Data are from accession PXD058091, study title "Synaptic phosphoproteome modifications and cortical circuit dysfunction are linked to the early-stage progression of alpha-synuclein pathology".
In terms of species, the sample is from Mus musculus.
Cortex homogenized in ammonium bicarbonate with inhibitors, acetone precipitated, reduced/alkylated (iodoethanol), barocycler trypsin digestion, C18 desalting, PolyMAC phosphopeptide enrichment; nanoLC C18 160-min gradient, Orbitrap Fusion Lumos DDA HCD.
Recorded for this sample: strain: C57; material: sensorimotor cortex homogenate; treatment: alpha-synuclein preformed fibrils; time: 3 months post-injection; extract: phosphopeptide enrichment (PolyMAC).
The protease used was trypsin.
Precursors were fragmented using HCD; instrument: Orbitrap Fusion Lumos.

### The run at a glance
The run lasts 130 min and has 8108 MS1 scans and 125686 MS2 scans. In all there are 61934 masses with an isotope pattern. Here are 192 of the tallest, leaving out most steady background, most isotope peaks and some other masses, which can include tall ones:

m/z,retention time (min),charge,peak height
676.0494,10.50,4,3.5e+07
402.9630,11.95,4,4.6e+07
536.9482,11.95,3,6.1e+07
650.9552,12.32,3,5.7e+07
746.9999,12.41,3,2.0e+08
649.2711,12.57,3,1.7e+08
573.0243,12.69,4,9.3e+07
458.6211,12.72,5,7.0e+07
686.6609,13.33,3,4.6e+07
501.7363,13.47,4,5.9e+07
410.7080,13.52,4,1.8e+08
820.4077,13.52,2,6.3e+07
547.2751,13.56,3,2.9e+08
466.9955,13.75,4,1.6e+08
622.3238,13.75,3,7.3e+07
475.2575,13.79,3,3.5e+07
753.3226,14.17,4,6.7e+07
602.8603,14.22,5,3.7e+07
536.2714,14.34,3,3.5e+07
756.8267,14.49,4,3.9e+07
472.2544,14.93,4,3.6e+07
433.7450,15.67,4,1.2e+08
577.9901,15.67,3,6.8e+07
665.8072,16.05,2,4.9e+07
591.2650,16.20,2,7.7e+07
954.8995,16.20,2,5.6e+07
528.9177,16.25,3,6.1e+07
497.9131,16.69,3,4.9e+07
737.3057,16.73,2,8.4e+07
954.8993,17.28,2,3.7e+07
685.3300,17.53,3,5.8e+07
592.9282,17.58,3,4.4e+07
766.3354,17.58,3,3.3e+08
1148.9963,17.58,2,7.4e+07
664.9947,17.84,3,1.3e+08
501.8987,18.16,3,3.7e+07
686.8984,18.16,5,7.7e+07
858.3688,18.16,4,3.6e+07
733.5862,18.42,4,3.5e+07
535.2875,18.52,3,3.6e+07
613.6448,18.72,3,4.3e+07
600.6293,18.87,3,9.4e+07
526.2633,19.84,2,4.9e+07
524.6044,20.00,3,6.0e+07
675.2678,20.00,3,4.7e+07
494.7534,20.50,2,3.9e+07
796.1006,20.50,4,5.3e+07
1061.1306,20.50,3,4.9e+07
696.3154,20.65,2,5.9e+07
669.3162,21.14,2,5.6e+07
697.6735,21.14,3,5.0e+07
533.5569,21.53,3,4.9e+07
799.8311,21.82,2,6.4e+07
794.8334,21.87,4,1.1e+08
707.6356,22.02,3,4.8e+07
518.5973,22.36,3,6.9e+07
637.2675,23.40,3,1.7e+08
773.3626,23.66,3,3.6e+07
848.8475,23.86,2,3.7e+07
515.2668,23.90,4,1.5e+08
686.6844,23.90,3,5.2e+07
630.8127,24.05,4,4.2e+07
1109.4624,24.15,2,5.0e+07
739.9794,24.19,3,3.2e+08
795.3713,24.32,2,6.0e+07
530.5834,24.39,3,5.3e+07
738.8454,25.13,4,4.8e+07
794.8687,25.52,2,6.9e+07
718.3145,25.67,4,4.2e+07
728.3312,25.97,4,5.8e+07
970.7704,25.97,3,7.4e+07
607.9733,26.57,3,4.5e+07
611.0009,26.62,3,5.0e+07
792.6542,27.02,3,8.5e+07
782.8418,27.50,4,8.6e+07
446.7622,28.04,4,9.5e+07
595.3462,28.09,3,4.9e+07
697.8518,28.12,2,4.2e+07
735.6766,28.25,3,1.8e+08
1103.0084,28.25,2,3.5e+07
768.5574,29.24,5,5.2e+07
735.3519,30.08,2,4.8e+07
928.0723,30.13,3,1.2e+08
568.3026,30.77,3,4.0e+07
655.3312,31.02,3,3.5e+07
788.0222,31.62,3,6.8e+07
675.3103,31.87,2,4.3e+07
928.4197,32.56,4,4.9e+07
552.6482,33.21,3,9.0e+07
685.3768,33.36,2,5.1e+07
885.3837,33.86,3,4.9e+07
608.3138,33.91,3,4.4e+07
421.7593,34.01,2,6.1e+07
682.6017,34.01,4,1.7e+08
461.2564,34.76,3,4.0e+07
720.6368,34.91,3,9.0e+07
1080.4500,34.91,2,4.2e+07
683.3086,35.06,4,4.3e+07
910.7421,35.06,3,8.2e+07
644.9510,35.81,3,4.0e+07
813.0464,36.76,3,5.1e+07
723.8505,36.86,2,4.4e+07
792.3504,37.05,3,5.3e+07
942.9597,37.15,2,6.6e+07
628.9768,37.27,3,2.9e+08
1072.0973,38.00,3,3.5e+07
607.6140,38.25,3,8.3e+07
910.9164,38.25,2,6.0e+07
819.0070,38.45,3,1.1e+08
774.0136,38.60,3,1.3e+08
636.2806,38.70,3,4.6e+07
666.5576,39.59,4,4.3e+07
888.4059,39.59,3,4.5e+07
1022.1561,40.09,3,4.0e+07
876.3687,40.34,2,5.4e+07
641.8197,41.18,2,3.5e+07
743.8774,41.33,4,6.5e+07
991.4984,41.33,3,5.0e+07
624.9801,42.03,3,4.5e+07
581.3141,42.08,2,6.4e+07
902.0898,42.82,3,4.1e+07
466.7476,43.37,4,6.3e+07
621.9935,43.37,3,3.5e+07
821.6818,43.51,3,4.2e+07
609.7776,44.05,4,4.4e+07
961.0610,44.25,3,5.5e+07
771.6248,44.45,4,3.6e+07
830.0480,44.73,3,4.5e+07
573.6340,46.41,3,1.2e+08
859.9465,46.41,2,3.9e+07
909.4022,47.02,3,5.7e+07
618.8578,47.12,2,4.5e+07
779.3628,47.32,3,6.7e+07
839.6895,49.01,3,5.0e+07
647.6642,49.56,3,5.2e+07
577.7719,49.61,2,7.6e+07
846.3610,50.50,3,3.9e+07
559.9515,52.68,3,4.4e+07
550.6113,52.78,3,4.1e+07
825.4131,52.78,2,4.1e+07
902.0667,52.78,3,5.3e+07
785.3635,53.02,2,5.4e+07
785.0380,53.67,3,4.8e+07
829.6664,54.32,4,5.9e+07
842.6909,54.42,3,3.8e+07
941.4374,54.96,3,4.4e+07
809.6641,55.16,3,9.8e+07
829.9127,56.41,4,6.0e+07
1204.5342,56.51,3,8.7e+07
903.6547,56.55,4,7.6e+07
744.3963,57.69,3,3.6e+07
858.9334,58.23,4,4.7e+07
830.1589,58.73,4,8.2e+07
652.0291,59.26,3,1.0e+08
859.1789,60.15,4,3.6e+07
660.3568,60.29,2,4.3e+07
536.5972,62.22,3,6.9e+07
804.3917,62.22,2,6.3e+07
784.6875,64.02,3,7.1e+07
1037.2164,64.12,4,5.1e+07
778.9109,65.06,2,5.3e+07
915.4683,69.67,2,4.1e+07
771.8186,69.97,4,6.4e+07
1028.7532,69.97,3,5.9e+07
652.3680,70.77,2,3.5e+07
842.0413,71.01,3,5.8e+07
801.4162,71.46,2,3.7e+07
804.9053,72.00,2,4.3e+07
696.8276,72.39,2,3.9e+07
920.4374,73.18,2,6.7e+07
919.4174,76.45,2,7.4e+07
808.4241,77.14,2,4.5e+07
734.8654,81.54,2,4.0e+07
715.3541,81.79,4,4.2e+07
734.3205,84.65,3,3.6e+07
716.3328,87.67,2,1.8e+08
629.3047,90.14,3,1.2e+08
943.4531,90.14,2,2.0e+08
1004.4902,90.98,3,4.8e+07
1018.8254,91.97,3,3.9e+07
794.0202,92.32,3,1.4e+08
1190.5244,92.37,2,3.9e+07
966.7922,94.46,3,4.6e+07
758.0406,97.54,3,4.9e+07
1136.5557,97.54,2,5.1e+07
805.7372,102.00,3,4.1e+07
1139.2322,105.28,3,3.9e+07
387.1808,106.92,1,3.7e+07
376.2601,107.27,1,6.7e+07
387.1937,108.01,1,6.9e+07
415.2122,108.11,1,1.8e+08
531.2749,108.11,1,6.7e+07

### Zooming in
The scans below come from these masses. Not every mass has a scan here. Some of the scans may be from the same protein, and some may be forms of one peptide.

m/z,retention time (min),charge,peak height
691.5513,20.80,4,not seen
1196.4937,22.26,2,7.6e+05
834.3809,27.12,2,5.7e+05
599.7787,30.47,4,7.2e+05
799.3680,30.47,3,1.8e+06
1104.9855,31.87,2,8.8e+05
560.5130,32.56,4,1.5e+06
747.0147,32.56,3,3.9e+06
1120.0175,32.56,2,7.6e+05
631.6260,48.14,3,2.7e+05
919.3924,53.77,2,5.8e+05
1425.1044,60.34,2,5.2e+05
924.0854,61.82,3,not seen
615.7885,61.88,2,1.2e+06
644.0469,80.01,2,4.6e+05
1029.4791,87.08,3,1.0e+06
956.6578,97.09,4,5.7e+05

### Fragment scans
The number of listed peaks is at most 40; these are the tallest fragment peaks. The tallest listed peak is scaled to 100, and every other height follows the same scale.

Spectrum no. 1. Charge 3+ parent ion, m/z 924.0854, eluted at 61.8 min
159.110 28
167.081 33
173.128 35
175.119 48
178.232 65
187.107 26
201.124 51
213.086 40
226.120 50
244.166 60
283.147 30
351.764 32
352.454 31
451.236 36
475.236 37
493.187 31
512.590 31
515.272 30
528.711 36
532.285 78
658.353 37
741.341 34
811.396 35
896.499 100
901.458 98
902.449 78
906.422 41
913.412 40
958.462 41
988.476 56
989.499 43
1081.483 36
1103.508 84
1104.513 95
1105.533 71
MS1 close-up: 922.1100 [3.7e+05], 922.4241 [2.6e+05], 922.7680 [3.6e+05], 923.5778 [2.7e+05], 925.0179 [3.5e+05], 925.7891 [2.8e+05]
Top hit: TVS(+79.97)VEGDAPGSDLSTAVDSPGSQPPYR with an M+1 precursor, uncertain or TVSVEGDAPGSDLST(+79.97)AVDSPGSQPPYR with an M+1 precursor, outside chance or TVSVEGDAPGSDLS(+79.97)TAVDSPGSQPPYR with an M+1 precursor, outside chance or TVSVEGDAPGS(+79.97)DLSTAVDSPGSQPPYR with an M+1 precursor, outside chance
What each peak is, assuming the first: a2 = 173.13; y1 = 175.12; b2 = 201.12; APG internal = 226.12; y8^2 = 451.24; y4 = 532.29; b8-98 = 741.34; y8 = 901.46; y9 = 988.48; y10 = 1103.51; y10+i = 1104.51

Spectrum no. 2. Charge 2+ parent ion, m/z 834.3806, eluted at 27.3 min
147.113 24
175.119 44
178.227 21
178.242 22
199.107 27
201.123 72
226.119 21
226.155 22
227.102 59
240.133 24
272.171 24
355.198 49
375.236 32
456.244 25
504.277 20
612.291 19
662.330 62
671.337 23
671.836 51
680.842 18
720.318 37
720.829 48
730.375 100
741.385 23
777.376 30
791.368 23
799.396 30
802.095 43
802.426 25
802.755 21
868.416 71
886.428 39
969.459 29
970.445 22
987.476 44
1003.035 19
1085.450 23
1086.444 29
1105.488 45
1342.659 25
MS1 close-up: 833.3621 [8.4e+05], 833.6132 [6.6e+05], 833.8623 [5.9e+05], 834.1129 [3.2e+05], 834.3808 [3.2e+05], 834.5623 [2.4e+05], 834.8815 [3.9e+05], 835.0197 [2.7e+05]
Top hit: DIPEKTSS(+79.97)PEESIR, probable
What each peak is: y1 = 175.12; a2 = 201.12; PEK internal = 355.20; y3 = 375.24; PEKT internal = 456.24; y4 = 504.28; y12-98^2 = 671.34; y12^2 = 720.32; y6 = 730.38; y7-98 = 799.40; y8-98 = 886.43; y9-98 = 987.48; y9 = 1085.45; y9+i = 1086.44

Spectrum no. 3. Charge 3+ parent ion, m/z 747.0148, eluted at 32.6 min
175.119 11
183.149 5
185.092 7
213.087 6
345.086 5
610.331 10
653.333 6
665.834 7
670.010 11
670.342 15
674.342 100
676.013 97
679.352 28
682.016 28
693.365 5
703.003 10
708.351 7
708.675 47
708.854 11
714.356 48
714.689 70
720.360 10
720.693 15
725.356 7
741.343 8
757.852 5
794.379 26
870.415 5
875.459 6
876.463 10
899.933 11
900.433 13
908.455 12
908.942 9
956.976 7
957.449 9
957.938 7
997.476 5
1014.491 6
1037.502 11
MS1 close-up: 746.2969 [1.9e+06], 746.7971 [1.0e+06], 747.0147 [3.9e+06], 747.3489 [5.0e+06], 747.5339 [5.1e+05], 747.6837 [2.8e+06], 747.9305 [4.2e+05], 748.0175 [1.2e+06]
Top hit: DPLGARDS(+79.97)PGRESQYQNLR, secure
What each peak is: y1 = 175.12; a2 = 185.09; b2 = 213.09; b6 = 610.33; y11-17^2 = 665.83; y11^2 = 674.34; y5 = 693.37; y18^3 = 708.68; y12-98^2 = 708.85; precursor-98^3 = 714.36; precursor-98^3+i = 714.69; b7 = 725.36; precursor-17^3 = 741.34; b8-98 = 794.38; b16-98^2 = 870.42; y7 = 908.46; y8 = 1037.50

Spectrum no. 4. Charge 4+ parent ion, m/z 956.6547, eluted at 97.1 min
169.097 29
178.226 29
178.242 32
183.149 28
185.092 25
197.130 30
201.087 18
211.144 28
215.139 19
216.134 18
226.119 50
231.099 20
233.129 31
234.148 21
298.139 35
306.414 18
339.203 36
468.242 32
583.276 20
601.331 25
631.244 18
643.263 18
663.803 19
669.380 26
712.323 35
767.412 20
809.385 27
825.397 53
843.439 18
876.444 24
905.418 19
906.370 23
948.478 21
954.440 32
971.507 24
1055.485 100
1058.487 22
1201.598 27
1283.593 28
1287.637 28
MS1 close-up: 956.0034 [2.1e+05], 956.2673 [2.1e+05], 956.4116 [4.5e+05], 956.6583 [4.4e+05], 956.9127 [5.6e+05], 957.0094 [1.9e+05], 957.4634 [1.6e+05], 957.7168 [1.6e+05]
Top hit: GLPYGGSC(+57.02)GGGIDGGGS(+79.97)SVTTSGEFSN(+0.98)DITELEDSFSK with an M+1 precursor, outside chance or GLPYGGSC(+57.02)GGGIDGGGSS(+79.97)VTTSGEFSNDITELEDSFSK with an M+2 precursor, outside chance or GLPYGGSC(+57.02)GGGIDGGGS(+79.97)SVTTSGEFSNDITELEDSFSK with an M+2 precursor, outside chance or GLPYGGSC(+57.02)GGGIDGGGSSVTTS(+79.97)GEFSNDITELEDSFSK with an M+2 precursor, outside chance
What each peak is, assuming the first: y2-18 = 216.13; y2 = 234.15; y4 = 468.24; y5 = 583.28; y6 = 712.32; y7 = 825.40; b10 = 906.37; y8 = 954.44; y9 = 1055.49; b12-18 = 1058.49; y11 = 1283.59

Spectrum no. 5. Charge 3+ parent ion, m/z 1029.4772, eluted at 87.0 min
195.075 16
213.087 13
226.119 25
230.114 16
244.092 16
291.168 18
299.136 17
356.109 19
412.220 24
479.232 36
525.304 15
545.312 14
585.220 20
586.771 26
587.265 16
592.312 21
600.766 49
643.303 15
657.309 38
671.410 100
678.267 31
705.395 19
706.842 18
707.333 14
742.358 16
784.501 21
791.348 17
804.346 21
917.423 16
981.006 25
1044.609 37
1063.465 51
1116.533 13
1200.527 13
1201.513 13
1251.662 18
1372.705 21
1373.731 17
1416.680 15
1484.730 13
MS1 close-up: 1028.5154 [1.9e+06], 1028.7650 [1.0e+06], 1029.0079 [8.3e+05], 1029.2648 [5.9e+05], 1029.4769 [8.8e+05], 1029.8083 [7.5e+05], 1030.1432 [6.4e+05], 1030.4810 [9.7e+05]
Top hit: no confident match

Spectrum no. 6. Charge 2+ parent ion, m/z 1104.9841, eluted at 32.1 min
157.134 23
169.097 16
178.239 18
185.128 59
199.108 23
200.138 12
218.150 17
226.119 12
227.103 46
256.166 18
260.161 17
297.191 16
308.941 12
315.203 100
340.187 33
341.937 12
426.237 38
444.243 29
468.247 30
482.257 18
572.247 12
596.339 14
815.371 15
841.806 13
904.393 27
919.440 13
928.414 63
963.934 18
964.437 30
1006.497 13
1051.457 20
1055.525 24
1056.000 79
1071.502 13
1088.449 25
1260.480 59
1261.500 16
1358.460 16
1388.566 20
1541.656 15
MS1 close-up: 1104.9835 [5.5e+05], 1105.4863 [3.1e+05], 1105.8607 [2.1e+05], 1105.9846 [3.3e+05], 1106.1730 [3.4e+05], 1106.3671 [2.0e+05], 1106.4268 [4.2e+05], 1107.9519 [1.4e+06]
Top hit: IAAPELQKGDS(+79.97)DSEEDEPAK, probable or IAAPELQKGDSDS(+79.97)EEDEPAK, outside chance
What each peak is, assuming the first: a2 = 157.13; AP internal = 169.10; b2 = 185.13; PE-28 internal = 199.11; y2-18 = 200.14; y2 = 218.15; PE internal = 227.10; b3 = 256.17; y3-18 = 297.19; y3 = 315.20; PEL internal = 340.19; y4-18 = 426.24; y4 = 444.24; PELQ internal = 468.25; b5 = 482.26; PELQK internal = 596.34; y15-98^2 = 815.37; y8 = 904.39; y17-98^2 = 928.41; y18-98^2 = 963.93; y18-98^2+i = 964.44; precursor-98^2 = 1056.00; y10-98 = 1088.45; y12-98 = 1260.48; y12 = 1358.46; y13-98 = 1388.57

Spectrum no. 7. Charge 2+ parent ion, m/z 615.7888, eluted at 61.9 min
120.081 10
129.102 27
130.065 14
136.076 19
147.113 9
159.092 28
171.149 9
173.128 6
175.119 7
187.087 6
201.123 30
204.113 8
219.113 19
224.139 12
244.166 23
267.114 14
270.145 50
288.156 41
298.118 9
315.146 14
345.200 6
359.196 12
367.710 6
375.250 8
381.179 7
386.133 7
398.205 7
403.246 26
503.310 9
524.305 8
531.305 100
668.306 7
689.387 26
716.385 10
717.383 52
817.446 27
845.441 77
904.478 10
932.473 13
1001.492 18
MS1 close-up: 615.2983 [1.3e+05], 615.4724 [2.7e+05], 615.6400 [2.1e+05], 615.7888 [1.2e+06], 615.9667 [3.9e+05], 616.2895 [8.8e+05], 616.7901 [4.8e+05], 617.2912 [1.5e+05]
Top hit: RFVQWQSS(+79.97)I, secure
What each peak is: immonium F = 120.08; immonium W = 159.09; y2-98 = 201.12; y3-98 = 288.16; QW internal = 315.15; b5^2 = 359.20; a3 = 375.25; y3 = 386.13; b3 = 403.25; a4 = 503.31; b4 = 531.31; a5 = 689.39; b5 = 717.38; a6 = 817.45; b6 = 845.44; a7 = 904.48; b7 = 932.47; b8-98 = 1001.49

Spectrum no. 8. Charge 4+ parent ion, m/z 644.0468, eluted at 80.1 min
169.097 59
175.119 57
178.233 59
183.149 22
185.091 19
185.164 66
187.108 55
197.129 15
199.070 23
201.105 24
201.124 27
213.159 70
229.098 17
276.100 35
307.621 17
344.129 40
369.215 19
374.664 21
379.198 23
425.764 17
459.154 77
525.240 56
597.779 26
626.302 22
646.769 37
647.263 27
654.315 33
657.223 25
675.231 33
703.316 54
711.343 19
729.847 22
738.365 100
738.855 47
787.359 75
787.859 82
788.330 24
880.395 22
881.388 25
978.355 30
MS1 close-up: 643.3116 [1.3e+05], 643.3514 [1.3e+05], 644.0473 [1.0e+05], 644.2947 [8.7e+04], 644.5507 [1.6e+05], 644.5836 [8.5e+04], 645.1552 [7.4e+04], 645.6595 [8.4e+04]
Top hit: LVLPMDDSEPALNSLDDTRHS(+79.97)PA, probable or LVLPMDDSEPALNSLDDT(+79.97)RHSPA, outside chance
What each peak is, assuming the first: y2-18 = 169.10; a2 = 185.16; y2 = 187.11; SL internal = 201.12; b2 = 213.16; PMD internal = 344.13; y6^2 = 374.66; PMDD internal = 459.15; y14^3 = 525.24; y11-98^2 = 597.78; y11^2 = 646.77; y5 = 647.26; y12-98^2 = 654.32; PMDDSE internal = 675.23; y12^2 = 703.32; y14-98^2 = 738.37; y14^2 = 787.36; y14^2+i = 787.86; y8-98 = 880.40; y8 = 978.36

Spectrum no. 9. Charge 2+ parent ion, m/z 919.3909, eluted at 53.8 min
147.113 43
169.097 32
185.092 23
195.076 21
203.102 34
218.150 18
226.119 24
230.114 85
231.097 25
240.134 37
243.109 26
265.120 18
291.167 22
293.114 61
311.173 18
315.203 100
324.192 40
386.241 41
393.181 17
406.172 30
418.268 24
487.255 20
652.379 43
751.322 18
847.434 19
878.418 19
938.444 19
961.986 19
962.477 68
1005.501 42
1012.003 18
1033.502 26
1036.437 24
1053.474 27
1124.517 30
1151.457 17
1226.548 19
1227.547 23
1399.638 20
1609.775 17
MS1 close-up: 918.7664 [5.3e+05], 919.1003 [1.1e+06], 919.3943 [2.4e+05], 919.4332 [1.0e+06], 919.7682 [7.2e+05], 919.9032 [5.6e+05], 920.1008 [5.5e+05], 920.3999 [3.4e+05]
Top hit: (-17.03)-QLVYEADGC(+57.02)S(+79.97)PHGTLK, probable
What each peak is: y1 = 147.11; b3 = 324.19; y4 = 418.27; b4 = 487.26; y6 = 652.38; y9-98 = 938.44; y9 = 1036.44; y10-98 = 1053.47; y11-98 = 1124.52; y10 = 1151.46

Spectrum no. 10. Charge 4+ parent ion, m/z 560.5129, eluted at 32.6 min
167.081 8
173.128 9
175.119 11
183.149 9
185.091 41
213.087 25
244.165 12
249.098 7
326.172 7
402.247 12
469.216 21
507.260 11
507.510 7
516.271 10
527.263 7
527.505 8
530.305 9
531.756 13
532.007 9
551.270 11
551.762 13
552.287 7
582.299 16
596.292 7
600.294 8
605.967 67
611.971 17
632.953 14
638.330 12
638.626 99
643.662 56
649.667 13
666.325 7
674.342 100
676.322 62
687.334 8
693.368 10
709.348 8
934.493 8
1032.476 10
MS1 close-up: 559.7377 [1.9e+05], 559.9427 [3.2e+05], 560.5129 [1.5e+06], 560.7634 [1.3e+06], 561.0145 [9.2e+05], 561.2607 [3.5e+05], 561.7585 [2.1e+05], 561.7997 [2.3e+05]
The same neutral mass as scan 3, at another charge and at about the same time. Recurring here: scan 3's b2, y1, y5 and y11^2.
Top hit: DPLGARDS(+79.97)PGRESQYQNLR, probable
What each peak is: y1 = 175.12; a2 = 185.09; b2 = 213.09; b3 = 326.17; y3 = 402.25; y4 = 530.31; y18^4 = 531.76; y18^4+i = 532.01; y16^3 = 638.63; y11^2 = 674.34; y17^3 = 676.32; y5 = 693.37

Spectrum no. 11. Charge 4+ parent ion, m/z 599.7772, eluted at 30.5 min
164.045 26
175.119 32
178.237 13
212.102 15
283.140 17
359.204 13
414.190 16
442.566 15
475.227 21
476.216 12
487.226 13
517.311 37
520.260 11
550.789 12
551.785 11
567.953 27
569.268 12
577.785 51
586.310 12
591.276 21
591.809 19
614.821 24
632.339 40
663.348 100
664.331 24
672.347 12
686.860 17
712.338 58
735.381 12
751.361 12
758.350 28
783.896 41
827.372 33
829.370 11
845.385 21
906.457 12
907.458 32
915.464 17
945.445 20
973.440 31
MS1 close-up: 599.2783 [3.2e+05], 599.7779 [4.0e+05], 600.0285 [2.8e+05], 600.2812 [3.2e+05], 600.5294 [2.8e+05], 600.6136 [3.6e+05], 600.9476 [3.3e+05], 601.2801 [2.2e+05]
Top hit: GMMRPNASQPGGAKDS(+79.97)VN(+0.98)GTLAR, favoured
What each peak is: y1 = 175.12; PN internal = 212.10; PNA internal = 283.14; b8-18^2 = 414.19; y14^3 = 475.23; b4 = 476.22; b9^2 = 487.23; y5 = 517.31; y12-98^2 = 586.31; y13-98^2 = 614.82; y6 = 632.34; y14-98^2 = 663.35; y14^2 = 712.34; b7 = 758.35; b8-18 = 827.37; b8 = 845.39; y9-98 = 915.46; a9 = 945.45; b9 = 973.44

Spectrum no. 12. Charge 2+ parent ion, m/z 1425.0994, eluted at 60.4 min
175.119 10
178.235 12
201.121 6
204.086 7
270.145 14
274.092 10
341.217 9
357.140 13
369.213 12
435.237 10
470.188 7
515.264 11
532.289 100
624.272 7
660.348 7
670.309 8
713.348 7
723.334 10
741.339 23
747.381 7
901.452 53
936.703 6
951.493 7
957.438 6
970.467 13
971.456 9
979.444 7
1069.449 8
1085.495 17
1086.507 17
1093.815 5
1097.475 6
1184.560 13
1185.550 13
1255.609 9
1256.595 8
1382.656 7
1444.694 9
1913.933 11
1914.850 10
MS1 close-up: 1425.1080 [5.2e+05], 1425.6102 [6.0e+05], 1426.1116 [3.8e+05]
Top hit: TVS(+79.97)VEGDAPGSDLSTAVDS(+79.97)PGSQPPYR, uncertain or TVSVEGDAPGS(+79.97)DLSTAVDS(+79.97)PGSQPPYR, outside chance or TVSVEGDAPGSDLS(+79.97)TAVDS(+79.97)PGSQPPYR, outside chance or TVSVEGDAPGSDLST(+79.97)AVDS(+79.97)PGSQPPYR, outside chance
What each peak is, assuming the first: y1 = 175.12; b2 = 201.12; b3-98 = 270.15; PGSD internal = 357.14; b4-98 = 369.21; y3 = 435.24; y4-17 = 515.26; y4 = 532.29; y5 = 660.35; b7-98 = 670.31; b8-98 = 741.34; y6 = 747.38; y8 = 901.45; y9-98 = 970.47; y10-98 = 1085.50; y10-98+i = 1086.51; b12-98 = 1097.48; y11-98 = 1184.56; y12-98 = 1255.61

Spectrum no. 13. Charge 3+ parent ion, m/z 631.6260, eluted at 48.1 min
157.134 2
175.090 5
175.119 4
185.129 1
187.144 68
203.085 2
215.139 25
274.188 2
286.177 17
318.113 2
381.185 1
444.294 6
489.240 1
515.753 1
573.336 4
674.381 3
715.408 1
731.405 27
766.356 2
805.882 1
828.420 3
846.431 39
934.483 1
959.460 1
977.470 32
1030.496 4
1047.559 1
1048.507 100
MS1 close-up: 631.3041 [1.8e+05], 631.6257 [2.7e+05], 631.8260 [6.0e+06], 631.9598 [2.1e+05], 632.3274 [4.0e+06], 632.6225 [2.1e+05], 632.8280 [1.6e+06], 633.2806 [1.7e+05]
Top hit: ALS(+79.97)DSYELSTDLQDKK, uncertain or ALSDS(+79.97)YELSTDLQDKK, outside chance
What each peak is, assuming the first: a2 = 157.13; b2 = 185.13; y14-98^2 = 805.88; y8 = 934.48; y9 = 1047.56

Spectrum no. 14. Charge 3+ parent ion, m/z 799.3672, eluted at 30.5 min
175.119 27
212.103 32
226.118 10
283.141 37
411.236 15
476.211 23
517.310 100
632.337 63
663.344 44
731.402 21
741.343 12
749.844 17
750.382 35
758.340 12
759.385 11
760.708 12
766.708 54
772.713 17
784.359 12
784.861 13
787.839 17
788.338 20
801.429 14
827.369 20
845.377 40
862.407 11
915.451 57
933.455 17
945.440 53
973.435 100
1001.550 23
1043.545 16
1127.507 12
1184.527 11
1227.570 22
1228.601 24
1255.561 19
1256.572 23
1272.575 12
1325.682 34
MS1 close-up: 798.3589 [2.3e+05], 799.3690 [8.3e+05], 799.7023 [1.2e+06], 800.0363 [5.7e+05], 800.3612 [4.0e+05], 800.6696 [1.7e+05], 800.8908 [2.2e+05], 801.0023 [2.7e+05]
Top hit: GMMRPNASQPGGAKDS(+79.97)VN(+0.98)GTLAR, probable
What each peak is: y1 = 175.12; PN internal = 212.10; QP internal = 226.12; PNA internal = 283.14; PGGAK internal = 411.24; b4 = 476.21; y5 = 517.31; y6 = 632.34; y14-98^2 = 663.34; y7 = 731.40; b15-17^2 = 741.34; b15^2 = 749.84; b7 = 758.34; precursor-98^3 = 766.71; b16-98^2 = 784.36; b16-98^2+i = 784.86; b8-18 = 827.37; b8 = 845.38; y9-98 = 915.45; a9 = 945.44; b9 = 973.44; y10-98 = 1043.55; b11 = 1127.51; b12 = 1184.53; a13 = 1227.57; b13 = 1255.56; b13+i = 1256.57; y14-98 = 1325.68

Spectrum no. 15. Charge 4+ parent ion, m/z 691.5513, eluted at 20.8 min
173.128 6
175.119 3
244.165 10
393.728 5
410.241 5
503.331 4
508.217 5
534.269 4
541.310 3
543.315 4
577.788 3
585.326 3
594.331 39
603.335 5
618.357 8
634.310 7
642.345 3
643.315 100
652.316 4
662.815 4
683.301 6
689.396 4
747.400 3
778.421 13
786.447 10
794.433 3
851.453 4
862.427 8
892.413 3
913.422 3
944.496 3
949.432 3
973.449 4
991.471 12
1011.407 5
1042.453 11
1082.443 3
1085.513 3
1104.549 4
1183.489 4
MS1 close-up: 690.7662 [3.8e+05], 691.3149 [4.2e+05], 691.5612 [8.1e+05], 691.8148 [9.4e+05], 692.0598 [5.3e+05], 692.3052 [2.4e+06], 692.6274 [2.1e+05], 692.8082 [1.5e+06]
Top hit: no reliable match

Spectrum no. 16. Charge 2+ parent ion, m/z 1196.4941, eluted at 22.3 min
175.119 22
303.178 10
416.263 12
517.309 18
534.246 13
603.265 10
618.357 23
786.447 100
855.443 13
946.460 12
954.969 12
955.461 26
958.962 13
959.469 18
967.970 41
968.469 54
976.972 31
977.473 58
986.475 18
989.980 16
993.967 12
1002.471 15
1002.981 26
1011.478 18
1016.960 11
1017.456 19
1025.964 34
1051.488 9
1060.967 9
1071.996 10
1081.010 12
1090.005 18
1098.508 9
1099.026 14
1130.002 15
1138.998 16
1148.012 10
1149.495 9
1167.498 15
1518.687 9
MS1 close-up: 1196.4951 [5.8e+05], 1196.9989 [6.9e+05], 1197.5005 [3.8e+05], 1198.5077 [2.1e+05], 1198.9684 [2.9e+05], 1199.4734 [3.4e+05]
Top hit: SSS(+79.97)PGAGGGHSTSTSTS(+79.97)PATTLQR, outside chance or S(+79.97)SSPGAGGGHSTSTSTS(+79.97)PATTLQR, outside chance or SSS(+79.97)PGAGGGHS(+79.97)TSTSTSPATTLQR, outside chance or SSS(+79.97)PGAGGGHSTSTS(+79.97)TSPATTLQR, outside chance
What each peak is, assuming the first: y1 = 175.12; y2 = 303.18; y3 = 416.26; y4 = 517.31; y5 = 618.36; y7 = 786.45; y21-98^2 = 976.97; y21-98^2+i = 977.47; y21-18^2 = 1016.96; y21-17^2 = 1017.46; y21^2 = 1025.96

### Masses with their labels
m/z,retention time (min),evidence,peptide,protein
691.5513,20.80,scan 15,unknown,-
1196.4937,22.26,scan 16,SSS(+79.97)PGAGGGHSTSTSTS(+79.97)PATTLQR (only a guess),"Iqsec2, if the peptide is right"
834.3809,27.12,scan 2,DIPEKTSS(+79.97)PEESIR,Tln2
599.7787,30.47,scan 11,GMMRPNASQPGGAKDS(+79.97)VN(+0.98)GTLAR (uncertain),"Iqsec2, if the peptide is right"
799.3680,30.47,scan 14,GMMRPNASQPGGAKDS(+79.97)VN(+0.98)GTLAR,Iqsec2
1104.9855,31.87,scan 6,IAAPELQKGDS(+79.97)DSEEDEPAK (site uncertain),Prcc
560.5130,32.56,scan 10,DPLGARDS(+79.97)PGRESQYQNLR,Iqsec2
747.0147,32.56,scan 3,DPLGARDS(+79.97)PGRESQYQNLR,Iqsec2
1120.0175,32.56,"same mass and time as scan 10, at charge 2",DPLGARDS(+79.97)PGRESQYQNLR,Iqsec2
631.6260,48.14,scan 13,ALS(+79.97)DSYELSTDLQDKK (only a guess),"Iqsec2, if the peptide is right"
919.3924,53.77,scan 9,(-17.03)-QLVYEADGC(+57.02)S(+79.97)PHGTLK,Iqsec2
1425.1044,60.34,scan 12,TVS(+79.97)VEGDAPGSDLSTAVDS(+79.97)PGSQPPYR (site uncertain),a variant or close relative of Iqsec2
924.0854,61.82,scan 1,TVS(+79.97)VEGDAPGSDLSTAVDSPGSQPPYR with an M+1 precursor (site uncertain),a variant or close relative of Iqsec2
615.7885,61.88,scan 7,RFVQWQSS(+79.97)I,Ttyh1
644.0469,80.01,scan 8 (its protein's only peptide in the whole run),LVLPMDDSEPALNSLDDTRHS(+79.97)PA (site uncertain),Slc9a6 (rests on one peptide)
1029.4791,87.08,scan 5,unknown,-
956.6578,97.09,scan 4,GLPYGGSC(+57.02)GGGIDGGGS(+79.97)SVTTSGEFSN(+0.98)DITELEDSFSK with an M+1 precursor (only a guess),"Iqsec2, if the peptide is right"

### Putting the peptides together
- Scans 1, 3, 9, 10, 12 and 14: 4 peptides of IQ motif and SEC7 domain-containing protein 2 (Iqsec2, Q5DU25) or of its close relatives. Scans 4, 11, 13 and 16 may belong here too.